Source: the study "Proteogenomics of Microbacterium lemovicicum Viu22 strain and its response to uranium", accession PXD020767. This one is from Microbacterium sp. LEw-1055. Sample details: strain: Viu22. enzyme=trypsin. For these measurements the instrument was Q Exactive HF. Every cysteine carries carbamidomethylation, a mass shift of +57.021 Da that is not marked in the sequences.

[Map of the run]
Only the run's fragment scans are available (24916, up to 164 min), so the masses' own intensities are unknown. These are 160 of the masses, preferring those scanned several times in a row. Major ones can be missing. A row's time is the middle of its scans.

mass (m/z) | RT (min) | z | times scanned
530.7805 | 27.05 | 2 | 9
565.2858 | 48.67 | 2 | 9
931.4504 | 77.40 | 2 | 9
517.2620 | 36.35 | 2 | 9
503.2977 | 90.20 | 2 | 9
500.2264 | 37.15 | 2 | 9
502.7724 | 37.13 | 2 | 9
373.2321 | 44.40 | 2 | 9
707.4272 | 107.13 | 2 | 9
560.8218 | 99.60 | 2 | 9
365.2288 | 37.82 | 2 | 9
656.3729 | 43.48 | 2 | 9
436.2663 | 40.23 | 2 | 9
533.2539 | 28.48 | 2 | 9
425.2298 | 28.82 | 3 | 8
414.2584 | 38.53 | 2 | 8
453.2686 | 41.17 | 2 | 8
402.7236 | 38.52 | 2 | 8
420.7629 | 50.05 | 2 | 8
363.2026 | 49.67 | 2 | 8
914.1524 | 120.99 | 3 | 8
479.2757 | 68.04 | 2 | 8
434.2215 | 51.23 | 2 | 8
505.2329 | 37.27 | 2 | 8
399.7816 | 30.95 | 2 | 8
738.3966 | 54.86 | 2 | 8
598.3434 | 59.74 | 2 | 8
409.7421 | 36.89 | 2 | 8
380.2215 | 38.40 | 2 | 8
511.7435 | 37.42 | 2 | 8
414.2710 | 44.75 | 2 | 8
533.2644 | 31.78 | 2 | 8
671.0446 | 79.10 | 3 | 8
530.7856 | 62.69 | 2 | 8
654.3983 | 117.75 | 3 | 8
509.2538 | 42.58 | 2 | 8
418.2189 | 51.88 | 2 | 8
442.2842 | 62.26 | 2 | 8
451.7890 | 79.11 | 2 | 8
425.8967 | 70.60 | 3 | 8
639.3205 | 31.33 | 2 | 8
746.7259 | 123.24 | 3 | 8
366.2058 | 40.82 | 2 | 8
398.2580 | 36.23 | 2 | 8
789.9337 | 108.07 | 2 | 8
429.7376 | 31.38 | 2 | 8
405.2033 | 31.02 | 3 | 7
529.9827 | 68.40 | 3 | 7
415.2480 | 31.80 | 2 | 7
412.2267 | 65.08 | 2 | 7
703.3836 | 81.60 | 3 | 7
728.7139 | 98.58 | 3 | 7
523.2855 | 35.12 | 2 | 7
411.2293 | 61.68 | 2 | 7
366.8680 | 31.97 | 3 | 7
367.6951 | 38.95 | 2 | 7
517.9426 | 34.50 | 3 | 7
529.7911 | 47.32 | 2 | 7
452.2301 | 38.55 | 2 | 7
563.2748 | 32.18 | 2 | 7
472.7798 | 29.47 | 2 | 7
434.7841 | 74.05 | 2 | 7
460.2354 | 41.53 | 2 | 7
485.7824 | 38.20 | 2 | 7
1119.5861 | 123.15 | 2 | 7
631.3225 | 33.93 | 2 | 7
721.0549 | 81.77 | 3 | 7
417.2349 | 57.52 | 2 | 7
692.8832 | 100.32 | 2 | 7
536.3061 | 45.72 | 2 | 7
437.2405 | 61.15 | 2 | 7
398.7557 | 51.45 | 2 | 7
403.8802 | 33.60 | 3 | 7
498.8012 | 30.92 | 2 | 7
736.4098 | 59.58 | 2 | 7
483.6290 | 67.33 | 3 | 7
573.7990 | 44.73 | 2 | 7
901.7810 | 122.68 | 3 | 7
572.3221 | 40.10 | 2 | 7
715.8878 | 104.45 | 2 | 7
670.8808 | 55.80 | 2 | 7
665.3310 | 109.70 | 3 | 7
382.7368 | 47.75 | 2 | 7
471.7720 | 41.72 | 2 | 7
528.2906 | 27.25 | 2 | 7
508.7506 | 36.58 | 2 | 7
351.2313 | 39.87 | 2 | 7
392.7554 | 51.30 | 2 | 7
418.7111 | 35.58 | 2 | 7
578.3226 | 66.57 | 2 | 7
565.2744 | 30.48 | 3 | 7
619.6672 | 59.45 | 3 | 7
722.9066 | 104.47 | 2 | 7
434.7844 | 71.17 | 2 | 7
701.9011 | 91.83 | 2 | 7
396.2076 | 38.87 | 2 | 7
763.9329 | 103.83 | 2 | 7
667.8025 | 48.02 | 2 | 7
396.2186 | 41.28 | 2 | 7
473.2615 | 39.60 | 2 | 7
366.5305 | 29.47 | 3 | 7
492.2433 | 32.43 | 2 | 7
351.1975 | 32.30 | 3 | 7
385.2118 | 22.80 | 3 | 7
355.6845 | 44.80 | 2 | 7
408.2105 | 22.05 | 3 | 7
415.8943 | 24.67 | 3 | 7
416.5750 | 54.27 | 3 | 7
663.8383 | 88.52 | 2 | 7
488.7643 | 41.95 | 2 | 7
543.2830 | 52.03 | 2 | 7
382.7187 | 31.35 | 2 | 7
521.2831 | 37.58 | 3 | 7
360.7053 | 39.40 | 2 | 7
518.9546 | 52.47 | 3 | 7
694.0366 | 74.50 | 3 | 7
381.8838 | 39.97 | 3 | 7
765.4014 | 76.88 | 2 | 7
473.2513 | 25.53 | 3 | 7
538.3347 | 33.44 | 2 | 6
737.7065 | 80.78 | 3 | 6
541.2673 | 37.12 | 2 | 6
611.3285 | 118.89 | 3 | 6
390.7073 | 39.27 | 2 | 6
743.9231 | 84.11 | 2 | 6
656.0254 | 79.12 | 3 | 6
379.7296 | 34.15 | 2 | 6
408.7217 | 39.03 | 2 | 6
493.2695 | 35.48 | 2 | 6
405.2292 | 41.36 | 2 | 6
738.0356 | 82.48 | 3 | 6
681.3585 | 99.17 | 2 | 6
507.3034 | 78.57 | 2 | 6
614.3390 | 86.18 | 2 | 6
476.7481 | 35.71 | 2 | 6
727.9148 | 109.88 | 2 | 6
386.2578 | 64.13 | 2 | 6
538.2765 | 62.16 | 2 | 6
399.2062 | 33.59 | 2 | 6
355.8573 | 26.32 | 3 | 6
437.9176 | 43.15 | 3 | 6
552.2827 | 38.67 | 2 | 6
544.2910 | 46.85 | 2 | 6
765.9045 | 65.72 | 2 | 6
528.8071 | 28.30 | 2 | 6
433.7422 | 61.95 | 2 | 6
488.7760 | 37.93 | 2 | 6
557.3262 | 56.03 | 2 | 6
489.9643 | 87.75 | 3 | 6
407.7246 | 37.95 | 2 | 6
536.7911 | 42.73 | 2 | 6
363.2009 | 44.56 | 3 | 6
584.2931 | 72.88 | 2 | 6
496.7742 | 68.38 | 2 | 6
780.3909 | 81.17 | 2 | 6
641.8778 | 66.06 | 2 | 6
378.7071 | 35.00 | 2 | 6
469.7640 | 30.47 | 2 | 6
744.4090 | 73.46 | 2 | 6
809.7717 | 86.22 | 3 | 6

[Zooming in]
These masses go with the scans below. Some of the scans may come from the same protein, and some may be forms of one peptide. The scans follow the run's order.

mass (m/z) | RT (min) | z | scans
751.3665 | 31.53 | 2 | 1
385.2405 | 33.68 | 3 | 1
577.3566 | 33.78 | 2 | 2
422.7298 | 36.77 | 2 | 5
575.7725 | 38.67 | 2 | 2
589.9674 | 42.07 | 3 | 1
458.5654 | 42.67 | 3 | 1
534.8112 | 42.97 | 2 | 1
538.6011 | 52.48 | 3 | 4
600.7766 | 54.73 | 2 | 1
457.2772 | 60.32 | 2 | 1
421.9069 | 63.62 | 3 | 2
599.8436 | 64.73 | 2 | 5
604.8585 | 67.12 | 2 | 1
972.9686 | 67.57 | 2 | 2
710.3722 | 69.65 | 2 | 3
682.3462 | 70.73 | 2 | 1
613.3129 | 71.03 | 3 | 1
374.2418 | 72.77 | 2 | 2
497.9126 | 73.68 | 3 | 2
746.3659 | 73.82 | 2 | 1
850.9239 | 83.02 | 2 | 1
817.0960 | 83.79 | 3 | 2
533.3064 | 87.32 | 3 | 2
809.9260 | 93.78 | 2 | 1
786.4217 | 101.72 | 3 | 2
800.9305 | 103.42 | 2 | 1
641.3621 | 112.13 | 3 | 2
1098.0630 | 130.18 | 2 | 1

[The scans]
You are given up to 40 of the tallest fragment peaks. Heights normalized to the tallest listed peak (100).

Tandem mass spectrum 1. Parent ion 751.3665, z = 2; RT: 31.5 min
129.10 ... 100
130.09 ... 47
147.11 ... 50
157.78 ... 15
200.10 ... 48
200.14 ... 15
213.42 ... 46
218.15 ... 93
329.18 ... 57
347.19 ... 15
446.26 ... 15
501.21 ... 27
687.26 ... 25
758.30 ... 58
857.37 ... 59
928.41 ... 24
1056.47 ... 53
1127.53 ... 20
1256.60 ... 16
Rank 1: RGDGDADAVAQVEAK
Est. probability: 99%
Peak assignments:
147.11 → y1
218.15 → y2
347.19 → y3
446.26 → y4
501.21 → b5
758.30 → b8
857.37 → b9
928.41 → b10
1056.47 → b11
129.10 → y1-H2O
130.09 → y1-NH3
200.14 → y2-H2O
329.18 → y3-H2O
200.10 → int(AQ)

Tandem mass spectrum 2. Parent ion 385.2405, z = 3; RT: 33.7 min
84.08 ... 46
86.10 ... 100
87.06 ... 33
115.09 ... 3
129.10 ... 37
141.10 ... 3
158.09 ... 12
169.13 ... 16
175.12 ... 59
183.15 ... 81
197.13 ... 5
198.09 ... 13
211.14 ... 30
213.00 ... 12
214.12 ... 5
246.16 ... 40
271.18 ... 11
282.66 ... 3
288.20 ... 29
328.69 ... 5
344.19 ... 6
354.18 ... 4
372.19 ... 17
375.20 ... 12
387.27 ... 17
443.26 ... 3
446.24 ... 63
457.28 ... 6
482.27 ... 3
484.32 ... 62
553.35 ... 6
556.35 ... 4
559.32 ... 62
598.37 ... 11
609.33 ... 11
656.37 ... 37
Rank 1: IKGSAVNPVLR
Est. probability: 98%
Protein: Isocitrate dehydrogenase [NADP] (NS220_11860, A0A147EVQ0, Microbacterium testaceum)
Peak assignments:
175.12 → y1
288.20 → y2
387.27 → y3
484.32 → y4
598.37 → y5
457.28 → b5
556.35 → b6
158.09 → y1-NH3
271.18 → y2-NH3
141.10 → b3-H2O^2
344.19 → int(KGSA)
372.19 → int(SAVN)
84.08 → immonium K-NH3
86.10 → immonium L/I
87.06 → immonium N
Likely co-fragmented peptide: IPLAEAR, 2+, precursor 385.23. Ions: b2 211.14, y2 246.16, y3 375.20, y4 446.24, y5 559.32, y6 656.37

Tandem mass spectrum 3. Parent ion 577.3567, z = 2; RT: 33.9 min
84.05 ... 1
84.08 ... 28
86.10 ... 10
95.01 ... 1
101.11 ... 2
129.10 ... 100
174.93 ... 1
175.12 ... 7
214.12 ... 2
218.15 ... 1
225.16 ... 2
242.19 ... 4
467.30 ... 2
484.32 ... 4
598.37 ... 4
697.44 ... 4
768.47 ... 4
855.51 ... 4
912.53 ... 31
Same neutral mass as scan 2, in a different charge state and at about the same time. Recurring here: scan 2's y1, y4 and y5.
Rank 1: IKGSAVNPVLR
Est. probability: 99%
Protein: Isocitrate dehydrogenase [NADP] (NS220_11860, A0A147EVQ0, Microbacterium testaceum)
Peak assignments:
175.12 → y1
484.32 → y4
598.37 → y5
697.44 → y6
768.47 → y7
855.51 → y8
912.53 → y9
242.19 → b2
467.30 → y4-NH3
225.16 → b2-NH3
84.08 → immonium K-NH3
86.10 → immonium L/I
101.11 → immonium K

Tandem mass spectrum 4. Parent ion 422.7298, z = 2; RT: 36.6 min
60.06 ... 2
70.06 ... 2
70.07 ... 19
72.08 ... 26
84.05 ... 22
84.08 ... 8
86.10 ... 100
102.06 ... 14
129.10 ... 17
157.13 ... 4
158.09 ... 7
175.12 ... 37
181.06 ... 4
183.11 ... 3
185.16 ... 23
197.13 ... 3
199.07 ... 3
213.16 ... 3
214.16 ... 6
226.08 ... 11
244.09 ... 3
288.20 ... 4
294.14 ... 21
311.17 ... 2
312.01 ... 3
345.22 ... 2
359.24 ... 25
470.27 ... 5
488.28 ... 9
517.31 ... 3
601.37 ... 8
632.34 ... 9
Rank 1: ENLEAIR
Est. probability: 98%
Protein: 1,4-alpha-glucan branching protein GlgB (glgB, A0ACD4B1G8, Microbacterium maritypicum)
Peak assignments:
175.12 → y1
288.20 → y2
359.24 → y3
488.28 → y4
601.37 → y5
244.09 → b2
158.09 → y1-NH3
470.27 → y4-H2O
226.08 → b2-H2O
102.06 → a1
84.05 → immonium E-H2O
86.10 → immonium L/I

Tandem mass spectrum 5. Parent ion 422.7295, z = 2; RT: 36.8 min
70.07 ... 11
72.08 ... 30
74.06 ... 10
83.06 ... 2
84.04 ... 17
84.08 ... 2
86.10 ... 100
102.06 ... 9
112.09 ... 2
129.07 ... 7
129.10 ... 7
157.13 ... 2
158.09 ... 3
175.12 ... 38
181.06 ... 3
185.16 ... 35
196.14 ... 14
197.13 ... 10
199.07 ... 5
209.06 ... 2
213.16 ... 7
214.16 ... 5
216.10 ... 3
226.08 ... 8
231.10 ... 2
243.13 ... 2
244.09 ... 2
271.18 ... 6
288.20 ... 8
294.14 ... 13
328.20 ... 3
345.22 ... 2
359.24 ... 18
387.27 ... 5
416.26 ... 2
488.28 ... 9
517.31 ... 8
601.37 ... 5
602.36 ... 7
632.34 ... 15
The same precursor as scan 4 and at about the same time. Shared peaks include scan 4's b2, y1, y2, y3, y4 and y5.
Rank 1: ENLEAIR
Est. probability: 98%
Protein: 1,4-alpha-glucan branching protein GlgB (glgB, A0ACD4B1G8, Microbacterium maritypicum)
Peak assignments:
175.12 → y1
288.20 → y2
359.24 → y3
488.28 → y4
601.37 → y5
244.09 → b2
158.09 → y1-NH3
271.18 → y2-NH3
226.08 → b2-H2O
102.06 → a1
216.10 → a2
243.13 → int(LE)
84.04 → immonium E-H2O
86.10 → immonium L/I
112.09 → immonium R-NH3

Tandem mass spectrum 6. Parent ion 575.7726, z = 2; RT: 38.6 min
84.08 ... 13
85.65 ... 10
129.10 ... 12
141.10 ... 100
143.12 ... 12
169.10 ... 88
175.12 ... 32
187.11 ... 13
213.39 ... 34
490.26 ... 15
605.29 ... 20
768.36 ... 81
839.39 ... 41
Rank 1: VDPAYDEVSR
Est. probability: 99%
Peak assignments:
175.12 → y1
490.26 → y4
605.29 → y5
768.36 → y6
839.39 → y7
187.11 → a2
141.10 → int(PA-CO)
169.10 → int(PA)

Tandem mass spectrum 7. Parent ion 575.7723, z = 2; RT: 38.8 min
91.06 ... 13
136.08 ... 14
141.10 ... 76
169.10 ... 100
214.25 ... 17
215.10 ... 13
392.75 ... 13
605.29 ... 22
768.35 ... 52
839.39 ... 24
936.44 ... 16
The same precursor as scan 6 and at about the same time. The peaks in common include scan 6's y5, y6 and y7.
Rank 1: VDPAYDEVSR
Est. probability: 90%
Peak assignments:
605.29 → y5
768.35 → y6
839.39 → y7
936.44 → y8
215.10 → b2
136.08 → immonium Y

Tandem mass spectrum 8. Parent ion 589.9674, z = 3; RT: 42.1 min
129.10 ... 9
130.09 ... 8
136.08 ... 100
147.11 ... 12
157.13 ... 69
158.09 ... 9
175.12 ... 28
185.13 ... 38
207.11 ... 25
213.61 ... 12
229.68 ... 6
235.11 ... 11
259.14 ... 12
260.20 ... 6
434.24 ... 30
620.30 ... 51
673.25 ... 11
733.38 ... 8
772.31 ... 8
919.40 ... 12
Rank 1: IAYATREETLGESATR
Est. probability: 90%
Peak assignments:
175.12 → y1
434.24 → y4
620.30 → y6
733.38 → y7
185.13 → b2
158.09 → y1-NH3
259.14 → y2-NH3
157.13 → a2
207.11 → int(AY-CO)
235.11 → int(AY)
136.08 → immonium Y

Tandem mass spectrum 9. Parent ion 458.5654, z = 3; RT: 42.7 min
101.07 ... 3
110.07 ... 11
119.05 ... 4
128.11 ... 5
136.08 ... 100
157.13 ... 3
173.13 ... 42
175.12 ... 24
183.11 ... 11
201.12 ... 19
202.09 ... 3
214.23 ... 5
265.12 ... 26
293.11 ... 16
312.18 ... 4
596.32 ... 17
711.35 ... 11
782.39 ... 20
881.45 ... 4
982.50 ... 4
Rank 1: YEVTVADGNIHR
Est. probability: 99%
Peak assignments:
175.12 → y1
312.18 → y2
596.32 → y5
711.35 → y6
782.39 → y7
881.45 → y8
982.50 → y9
293.11 → b2
265.12 → a2
173.13 → int(VT-CO)
183.11 → int(VT-H2O)
201.12 → int(VT)
110.07 → immonium H
136.08 → immonium Y

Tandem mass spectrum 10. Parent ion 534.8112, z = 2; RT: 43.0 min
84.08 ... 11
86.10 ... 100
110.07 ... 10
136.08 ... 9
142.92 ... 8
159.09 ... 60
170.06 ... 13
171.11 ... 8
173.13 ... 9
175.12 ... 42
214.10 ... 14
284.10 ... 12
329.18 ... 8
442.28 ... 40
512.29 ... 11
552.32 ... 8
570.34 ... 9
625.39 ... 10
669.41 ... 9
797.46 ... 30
Rank 1: ASLGAVQPAVR
Est. probability: 99%
Peak assignments:
175.12 → y1
442.28 → y4
570.34 → y5
669.41 → y6
797.46 → y8
329.18 → b4
171.11 → int(LG)
86.10 → immonium L/I

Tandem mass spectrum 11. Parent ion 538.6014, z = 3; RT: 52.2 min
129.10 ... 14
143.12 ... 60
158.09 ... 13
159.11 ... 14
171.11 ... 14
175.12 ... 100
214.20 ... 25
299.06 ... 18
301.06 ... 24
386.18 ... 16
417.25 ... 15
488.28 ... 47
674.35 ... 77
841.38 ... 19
Rank 1: GGDRPAAESVADAIER
Est. probability: 90%
Peak assignments:
175.12 → y1
417.25 → y3
488.28 → y4
674.35 → y6
386.18 → b4
841.38 → b9
158.09 → y1-NH3
143.12 → int(VA-CO)
171.11 → int(VA)

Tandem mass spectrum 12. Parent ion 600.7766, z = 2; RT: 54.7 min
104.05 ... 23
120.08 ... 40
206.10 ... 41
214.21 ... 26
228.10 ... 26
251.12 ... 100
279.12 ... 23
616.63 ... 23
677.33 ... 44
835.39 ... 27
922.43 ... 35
Rank 1: MFSSAPNSFGR
Est. probability: 90%
Peak assignments:
677.33 → y6
835.39 → y8
922.43 → y9
279.12 → b2
251.12 → a2
104.05 → immonium M
120.08 → immonium F

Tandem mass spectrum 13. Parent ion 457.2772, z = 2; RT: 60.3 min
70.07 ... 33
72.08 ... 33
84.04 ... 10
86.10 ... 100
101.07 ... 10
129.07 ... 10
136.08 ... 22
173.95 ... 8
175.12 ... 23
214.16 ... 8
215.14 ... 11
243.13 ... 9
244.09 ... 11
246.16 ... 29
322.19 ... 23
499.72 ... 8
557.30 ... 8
Rank 1: GADLVLVAR
Est. probability: 60%
Protein: Dehydrogenase (MTE01_06070, A0A4Y3QHN0, Microbacterium testaceum), if the peptide is right
Peak assignments:
175.12 → y1
246.16 → y2
129.07 → b2
244.09 → b3
101.07 → a2
72.08 → immonium V
86.10 → immonium L/I

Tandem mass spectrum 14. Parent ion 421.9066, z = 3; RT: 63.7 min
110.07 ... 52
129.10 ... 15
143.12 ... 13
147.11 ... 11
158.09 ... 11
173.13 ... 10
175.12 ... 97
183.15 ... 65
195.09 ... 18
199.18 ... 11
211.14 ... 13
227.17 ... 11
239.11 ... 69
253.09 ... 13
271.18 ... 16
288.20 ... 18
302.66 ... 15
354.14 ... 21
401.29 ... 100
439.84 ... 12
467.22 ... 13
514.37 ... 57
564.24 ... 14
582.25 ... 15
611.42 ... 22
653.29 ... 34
Rank 1: THDLDAPILIR
Est. probability: 99%
Protein: anthranilate synthase (phzE1, A0A4Y3QI58, Microbacterium testaceum)
Peak assignments:
175.12 → y1
288.20 → y2
401.29 → y3
514.37 → y4
611.42 → y5
239.11 → b2
354.14 → b3
467.22 → b4
582.25 → b5
653.29 → b6
158.09 → y1-NH3
271.18 → y2-NH3
564.24 → b5-H2O
183.15 → int(PI-CO)
199.18 → int(IL-CO)
211.14 → int(PI)
227.17 → int(IL)
253.09 → int(HD)
110.07 → immonium H

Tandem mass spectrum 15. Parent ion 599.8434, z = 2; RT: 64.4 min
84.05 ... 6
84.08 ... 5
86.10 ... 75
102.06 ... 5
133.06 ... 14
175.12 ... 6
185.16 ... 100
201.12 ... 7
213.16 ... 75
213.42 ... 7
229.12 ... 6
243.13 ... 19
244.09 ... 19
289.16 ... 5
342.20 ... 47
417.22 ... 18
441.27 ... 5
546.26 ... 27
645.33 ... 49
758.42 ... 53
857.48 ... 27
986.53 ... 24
Rank 1: VLEVLVEQNR
Est. probability: 99%
Peak assignments:
175.12 → y1
289.16 → y2
417.22 → y3
546.26 → y4
645.33 → y5
758.42 → y6
857.48 → y7
986.53 → y8
213.16 → b2
342.20 → b3
441.27 → b4
185.16 → a2
201.12 → int(EV-CO)
229.12 → int(EV)
243.13 → int(LE)
84.05 → immonium E-H2O
86.10 → immonium L/I
102.06 → immonium E

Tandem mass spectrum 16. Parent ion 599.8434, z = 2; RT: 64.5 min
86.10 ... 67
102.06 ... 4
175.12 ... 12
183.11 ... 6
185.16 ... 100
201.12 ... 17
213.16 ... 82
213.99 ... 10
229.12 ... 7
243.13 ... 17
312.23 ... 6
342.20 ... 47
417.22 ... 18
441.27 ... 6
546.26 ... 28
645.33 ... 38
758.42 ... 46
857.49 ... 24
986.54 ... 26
The same precursor as scan 15 and at about the same time. The peaks in common include scan 15's b4, y1, y3, y4, y5, y6, y7 and y8.
Rank 1: VLEVLVEQNR
Est. probability: 99%
Peak assignments:
175.12 → y1
417.22 → y3
546.26 → y4
645.33 → y5
758.42 → y6
857.49 → y7
986.54 → y8
213.16 → b2
342.20 → b3
441.27 → b4
185.16 → a2
201.12 → int(EV-CO)
229.12 → int(EV)
243.13 → int(LE)
312.23 → int(VLV)
86.10 → immonium L/I
102.06 → immonium E

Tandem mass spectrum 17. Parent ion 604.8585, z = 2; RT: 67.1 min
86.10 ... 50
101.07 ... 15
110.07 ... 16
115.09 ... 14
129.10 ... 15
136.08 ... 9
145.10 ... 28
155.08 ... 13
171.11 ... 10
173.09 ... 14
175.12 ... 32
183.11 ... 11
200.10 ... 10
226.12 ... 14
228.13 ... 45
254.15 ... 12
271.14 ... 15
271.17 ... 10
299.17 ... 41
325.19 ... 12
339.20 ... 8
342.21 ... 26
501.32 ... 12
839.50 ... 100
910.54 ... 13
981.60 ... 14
Rank 1: AGVAAPQIGVGLR
Est. probability: 90%
Protein: Peptide deformylase (def_1, A0A4Y3QJU2, Microbacterium testaceum)
Peak assignments:
175.12 → y1
501.32 → y5
839.50 → y8
910.54 → y9
981.60 → y10
228.13 → b3
299.17 → b4
271.17 → y2-NH3
101.07 → a2
171.11 → int(VA)
226.12 → int(PQ)
339.20 → int(PQI)
86.10 → immonium L/I

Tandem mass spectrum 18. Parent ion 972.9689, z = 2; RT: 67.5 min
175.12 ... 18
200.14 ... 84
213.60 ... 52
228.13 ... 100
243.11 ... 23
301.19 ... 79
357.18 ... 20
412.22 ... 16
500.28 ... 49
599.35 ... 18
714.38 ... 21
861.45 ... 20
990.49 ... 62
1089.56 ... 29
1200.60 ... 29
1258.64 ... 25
Rank 1: NLEENQQVEFDVAQGPK
Est. probability: 99%
Peak assignments:
301.19 → y3
500.28 → y5
599.35 → y6
714.38 → y7
861.45 → y8
990.49 → y9
1089.56 → y10
228.13 → b2
357.18 → b3
412.22 → y4-NH3
1200.60 → y11-NH3
200.14 → a2
243.11 → int(NQ)

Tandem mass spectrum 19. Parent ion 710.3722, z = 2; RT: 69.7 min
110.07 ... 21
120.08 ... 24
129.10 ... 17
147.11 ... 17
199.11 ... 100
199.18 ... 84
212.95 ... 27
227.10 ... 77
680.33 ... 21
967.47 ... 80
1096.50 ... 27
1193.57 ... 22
Rank 1: IIPESTVEQFEK
Est. probability: 90%
Peak assignments:
147.11 → y1
680.33 → y5
967.47 → y8
1096.50 → y9
1193.57 → y10
129.10 → y1-H2O
199.18 → a2
199.11 → int(PE-CO)
227.10 → int(PE)
120.08 → immonium F

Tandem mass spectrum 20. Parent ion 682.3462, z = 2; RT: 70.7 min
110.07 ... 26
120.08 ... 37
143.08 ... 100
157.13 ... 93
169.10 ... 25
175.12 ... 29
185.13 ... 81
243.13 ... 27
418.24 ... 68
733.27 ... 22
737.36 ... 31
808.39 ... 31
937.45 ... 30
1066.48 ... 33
Rank 1: ALIEEAGFDGSVR
Est. probability: 99%
Peak assignments:
175.12 → y1
418.24 → y4
737.36 → y7
808.39 → y8
937.45 → y9
1066.48 → y10
185.13 → b2
157.13 → a2
243.13 → int(IE)
120.08 → immonium F

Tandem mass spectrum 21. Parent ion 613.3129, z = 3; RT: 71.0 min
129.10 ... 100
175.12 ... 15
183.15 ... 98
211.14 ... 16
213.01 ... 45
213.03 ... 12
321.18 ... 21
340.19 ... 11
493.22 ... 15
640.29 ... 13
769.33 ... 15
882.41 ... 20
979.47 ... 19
Rank 1: LKDATDLTPIEFGDSSK as its M+1 isotope
Est. probability: 90%
Peak assignments:
321.18 → y3
493.22 → y5
640.29 → y6
769.33 → y7
882.41 → y8
979.47 → y9
129.10 → y1-H2O
340.19 → b3-NH3

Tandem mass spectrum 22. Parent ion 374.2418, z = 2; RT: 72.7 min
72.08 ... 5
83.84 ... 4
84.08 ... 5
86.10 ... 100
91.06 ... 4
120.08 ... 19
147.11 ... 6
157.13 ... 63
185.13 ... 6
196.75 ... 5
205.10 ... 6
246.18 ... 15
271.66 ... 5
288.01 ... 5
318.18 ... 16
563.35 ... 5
Rank 1: AIFGLVK
Est. probability: 85%
Peak assignments:
147.11 → y1
246.18 → y2
563.35 → y5
185.13 → b2
157.13 → a2
205.10 → int(FG)
318.18 → int(IFG)
72.08 → immonium V
84.08 → immonium K-NH3
86.10 → immonium L/I
120.08 → immonium F

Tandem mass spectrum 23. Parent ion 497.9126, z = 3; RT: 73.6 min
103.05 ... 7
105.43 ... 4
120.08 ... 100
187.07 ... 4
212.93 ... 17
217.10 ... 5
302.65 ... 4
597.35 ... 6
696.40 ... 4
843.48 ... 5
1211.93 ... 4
Rank 1: FDGEAEFVAHITR
Est. probability: 90%
Peak assignments:
597.35 → y5
696.40 → y6
843.48 → y7
187.07 → int(GE)
120.08 → immonium F

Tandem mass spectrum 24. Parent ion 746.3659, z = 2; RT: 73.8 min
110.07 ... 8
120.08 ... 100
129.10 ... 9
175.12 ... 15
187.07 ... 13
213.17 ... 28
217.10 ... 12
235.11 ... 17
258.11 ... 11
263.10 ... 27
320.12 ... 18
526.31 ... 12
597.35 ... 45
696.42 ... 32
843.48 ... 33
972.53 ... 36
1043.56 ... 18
The same neutral mass as scan 23, in a different charge state and at about the same time. Recurring here: scan 23's y5, y6 and y7.
Rank 1: FDGEAEFVAHITR
Est. probability: 99%
Peak assignments:
175.12 → y1
526.31 → y4
597.35 → y5
696.42 → y6
843.48 → y7
972.53 → y8
1043.56 → y9
263.10 → b2
320.12 → b3
235.11 → a2
187.07 → int(GE)
258.11 → int(GEA)
110.07 → immonium H
120.08 → immonium F

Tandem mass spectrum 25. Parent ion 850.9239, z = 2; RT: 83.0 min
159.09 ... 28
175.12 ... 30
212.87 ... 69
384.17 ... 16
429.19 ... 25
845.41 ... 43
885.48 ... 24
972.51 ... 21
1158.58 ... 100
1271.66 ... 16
Rank 1: GGGAWLGESPLSVNAER as its M+1 isotope
Est. probability: 90%
Peak assignments:
175.12 → y1
885.48 → y8
972.51 → y9
1158.58 → y11
1271.66 → y12
429.19 → b5
159.09 → immonium W

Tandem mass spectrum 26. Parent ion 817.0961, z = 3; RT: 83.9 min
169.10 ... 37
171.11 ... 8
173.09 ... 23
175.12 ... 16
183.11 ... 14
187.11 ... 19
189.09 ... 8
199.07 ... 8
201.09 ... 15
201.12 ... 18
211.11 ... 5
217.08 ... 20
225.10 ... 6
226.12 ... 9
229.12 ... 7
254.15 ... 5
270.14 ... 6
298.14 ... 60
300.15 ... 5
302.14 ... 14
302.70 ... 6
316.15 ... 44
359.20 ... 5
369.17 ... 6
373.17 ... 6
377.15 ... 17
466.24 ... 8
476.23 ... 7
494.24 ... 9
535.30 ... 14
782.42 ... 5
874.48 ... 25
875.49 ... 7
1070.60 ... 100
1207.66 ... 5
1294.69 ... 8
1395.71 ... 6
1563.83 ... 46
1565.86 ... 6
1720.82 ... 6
Rank 1: VSEVATAEVPATSHPVPLENVFR
Est. probability: 90%
Peak assignments:
175.12 → y1
535.30 → y4
874.48 → y7
1070.60 → y9
1207.66 → y10
1294.69 → y11
1395.71 → y12
1563.83 → y14
782.42 → y14^2
187.11 → b2
316.15 → b3
169.10 → b2-H2O
298.14 → b3-H2O
171.11 → int(VA)
173.09 → int(AT)
189.09 → int(TS)
199.07 → int(SE-H2O)
201.09 → int(AE)
201.12 → int(EV-CO)
211.11 → int(EV-H2O)
217.08 → int(SE)
225.10 → int(SH)
229.12 → int(EV)
270.14 → int(PAT)
302.14 → int(TAE)
373.17 → int(ATAE)
494.24 → int(PATSH)

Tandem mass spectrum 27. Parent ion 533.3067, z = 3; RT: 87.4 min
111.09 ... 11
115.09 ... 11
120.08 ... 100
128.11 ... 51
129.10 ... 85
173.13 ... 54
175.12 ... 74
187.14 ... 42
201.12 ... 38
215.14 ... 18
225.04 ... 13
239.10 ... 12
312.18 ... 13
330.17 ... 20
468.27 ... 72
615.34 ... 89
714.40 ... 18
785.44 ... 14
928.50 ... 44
Rank 1: VTLDLKDVVFGVHR
Est. probability: 99%
Peak assignments:
175.12 → y1
312.18 → y2
468.27 → y4
615.34 → y5
714.40 → y6
928.50 → y8
201.12 → b2
785.44 → b7
173.13 → a2
187.14 → int(TL-CO)
215.14 → int(TL)
330.17 → int(TLD)
120.08 → immonium F

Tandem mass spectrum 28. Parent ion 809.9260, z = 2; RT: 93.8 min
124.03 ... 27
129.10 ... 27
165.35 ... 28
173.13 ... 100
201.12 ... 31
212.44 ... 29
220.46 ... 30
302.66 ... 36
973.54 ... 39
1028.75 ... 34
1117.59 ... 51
Rank 1: SLTEASGPSWTTILR
Est. probability: 60%
Peak assignments:
973.54 → y8
1117.59 → y10
201.12 → b2
173.13 → a2

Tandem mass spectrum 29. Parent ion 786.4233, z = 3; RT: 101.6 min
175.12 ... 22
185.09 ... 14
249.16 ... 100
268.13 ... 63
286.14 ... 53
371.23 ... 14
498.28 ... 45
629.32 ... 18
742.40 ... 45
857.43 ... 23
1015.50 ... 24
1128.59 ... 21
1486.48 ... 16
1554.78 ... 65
Rank 1: IYPSTIKPLTDISADLMSHVR
Est. probability: 90%
Peak assignments:
175.12 → y1
498.28 → y4
629.32 → y5
742.40 → y6
857.43 → y7
1015.50 → y9
1128.59 → y10
1554.78 → y14
249.16 → a2
185.09 → int(PS)
268.13 → int(PST-H2O)
286.14 → int(PST)

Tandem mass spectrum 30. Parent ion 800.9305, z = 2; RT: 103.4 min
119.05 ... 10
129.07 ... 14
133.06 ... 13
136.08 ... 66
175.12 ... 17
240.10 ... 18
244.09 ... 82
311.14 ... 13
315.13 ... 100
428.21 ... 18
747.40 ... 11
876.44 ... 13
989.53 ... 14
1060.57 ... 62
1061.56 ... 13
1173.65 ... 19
Rank 1: DQALIALETATEAVR
Est. probability: 99%
Peak assignments:
175.12 → y1
747.40 → y7
876.44 → y8
989.53 → y9
1060.57 → y10
1173.65 → y11
244.09 → b2
315.13 → b3
428.21 → b4

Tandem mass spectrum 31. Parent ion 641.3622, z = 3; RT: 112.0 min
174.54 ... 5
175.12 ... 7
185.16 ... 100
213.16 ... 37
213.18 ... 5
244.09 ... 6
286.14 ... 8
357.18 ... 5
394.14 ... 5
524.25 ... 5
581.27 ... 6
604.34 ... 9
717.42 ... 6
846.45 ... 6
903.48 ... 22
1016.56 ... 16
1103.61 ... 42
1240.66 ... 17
Rank 1: LVIGDALHSLGELGTSALR
Est. probability: 99%
Peak assignments:
175.12 → y1
604.34 → y6
717.42 → y7
846.45 → y8
903.48 → y9
1016.56 → y10
1103.61 → y11
1240.66 → y12
213.16 → b2
185.16 → a2
244.09 → int(GDA)
286.14 → int(IGD)
357.18 → int(IGDA)

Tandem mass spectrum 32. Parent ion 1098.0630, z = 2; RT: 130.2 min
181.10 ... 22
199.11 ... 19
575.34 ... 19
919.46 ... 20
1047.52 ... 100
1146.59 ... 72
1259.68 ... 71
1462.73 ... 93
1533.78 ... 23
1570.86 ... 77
Rank 1: GGTFFDPTLLVGATQDMVVAR
Est. probability: 90%
Peak assignments:
575.34 → y5
919.46 → y8
1047.52 → y10
1146.59 → y11
1259.68 → y12
1570.86 → y15
181.10 → int(PT-H2O)
199.11 → int(PT)

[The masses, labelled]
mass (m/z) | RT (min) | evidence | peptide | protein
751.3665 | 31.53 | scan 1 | RGDGDADAVAQVEAK | -
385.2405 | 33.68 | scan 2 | IKGSAVNPVLR | Isocitrate dehydrogenase [NADP] (A0A147EVQ0)
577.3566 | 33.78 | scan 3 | IKGSAVNPVLR | Isocitrate dehydrogenase [NADP] (A0A147EVQ0)
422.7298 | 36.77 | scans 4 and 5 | ENLEAIR | glgB
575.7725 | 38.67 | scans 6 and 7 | VDPAYDEVSR | -
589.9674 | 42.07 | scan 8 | IAYATREETLGESATR | -
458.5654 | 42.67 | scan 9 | YEVTVADGNIHR | -
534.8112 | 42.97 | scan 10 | ASLGAVQPAVR | -
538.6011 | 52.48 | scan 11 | GGDRPAAESVADAIER | -
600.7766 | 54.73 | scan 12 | MFSSAPNSFGR | -
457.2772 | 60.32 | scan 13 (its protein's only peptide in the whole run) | GADLVLVAR (uncertain) | Dehydrogenase (A0A4Y3QHN0), if the peptide is right (rests on one peptide)
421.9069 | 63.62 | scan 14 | THDLDAPILIR | phzE1
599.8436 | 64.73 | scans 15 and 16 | VLEVLVEQNR | -
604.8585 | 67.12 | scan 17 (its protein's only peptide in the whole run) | AGVAAPQIGVGLR | Peptide deformylase (A0A4Y3QJU2) (rests on one peptide)
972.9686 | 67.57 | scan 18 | NLEENQQVEFDVAQGPK | -
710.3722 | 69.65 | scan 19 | IIPESTVEQFEK | -
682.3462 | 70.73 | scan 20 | ALIEEAGFDGSVR | -
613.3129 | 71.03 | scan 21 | LKDATDLTPIEFGDSSK as its M+1 isotope | -
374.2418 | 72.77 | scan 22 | AIFGLVK | -
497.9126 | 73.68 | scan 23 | FDGEAEFVAHITR | -
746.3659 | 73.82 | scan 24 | FDGEAEFVAHITR | -
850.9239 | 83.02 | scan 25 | GGGAWLGESPLSVNAER as its M+1 isotope | -
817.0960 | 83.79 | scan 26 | VSEVATAEVPATSHPVPLENVFR | -
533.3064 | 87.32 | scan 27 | VTLDLKDVVFGVHR | -
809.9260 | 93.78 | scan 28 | SLTEASGPSWTTILR (uncertain) | -
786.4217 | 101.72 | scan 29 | IYPSTIKPLTDISADLMSHVR | -
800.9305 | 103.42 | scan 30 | DQALIALETATEAVR | -
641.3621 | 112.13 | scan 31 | LVIGDALHSLGELGTSALR | -
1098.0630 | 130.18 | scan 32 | GGTFFDPTLLVGATQDMVVAR | -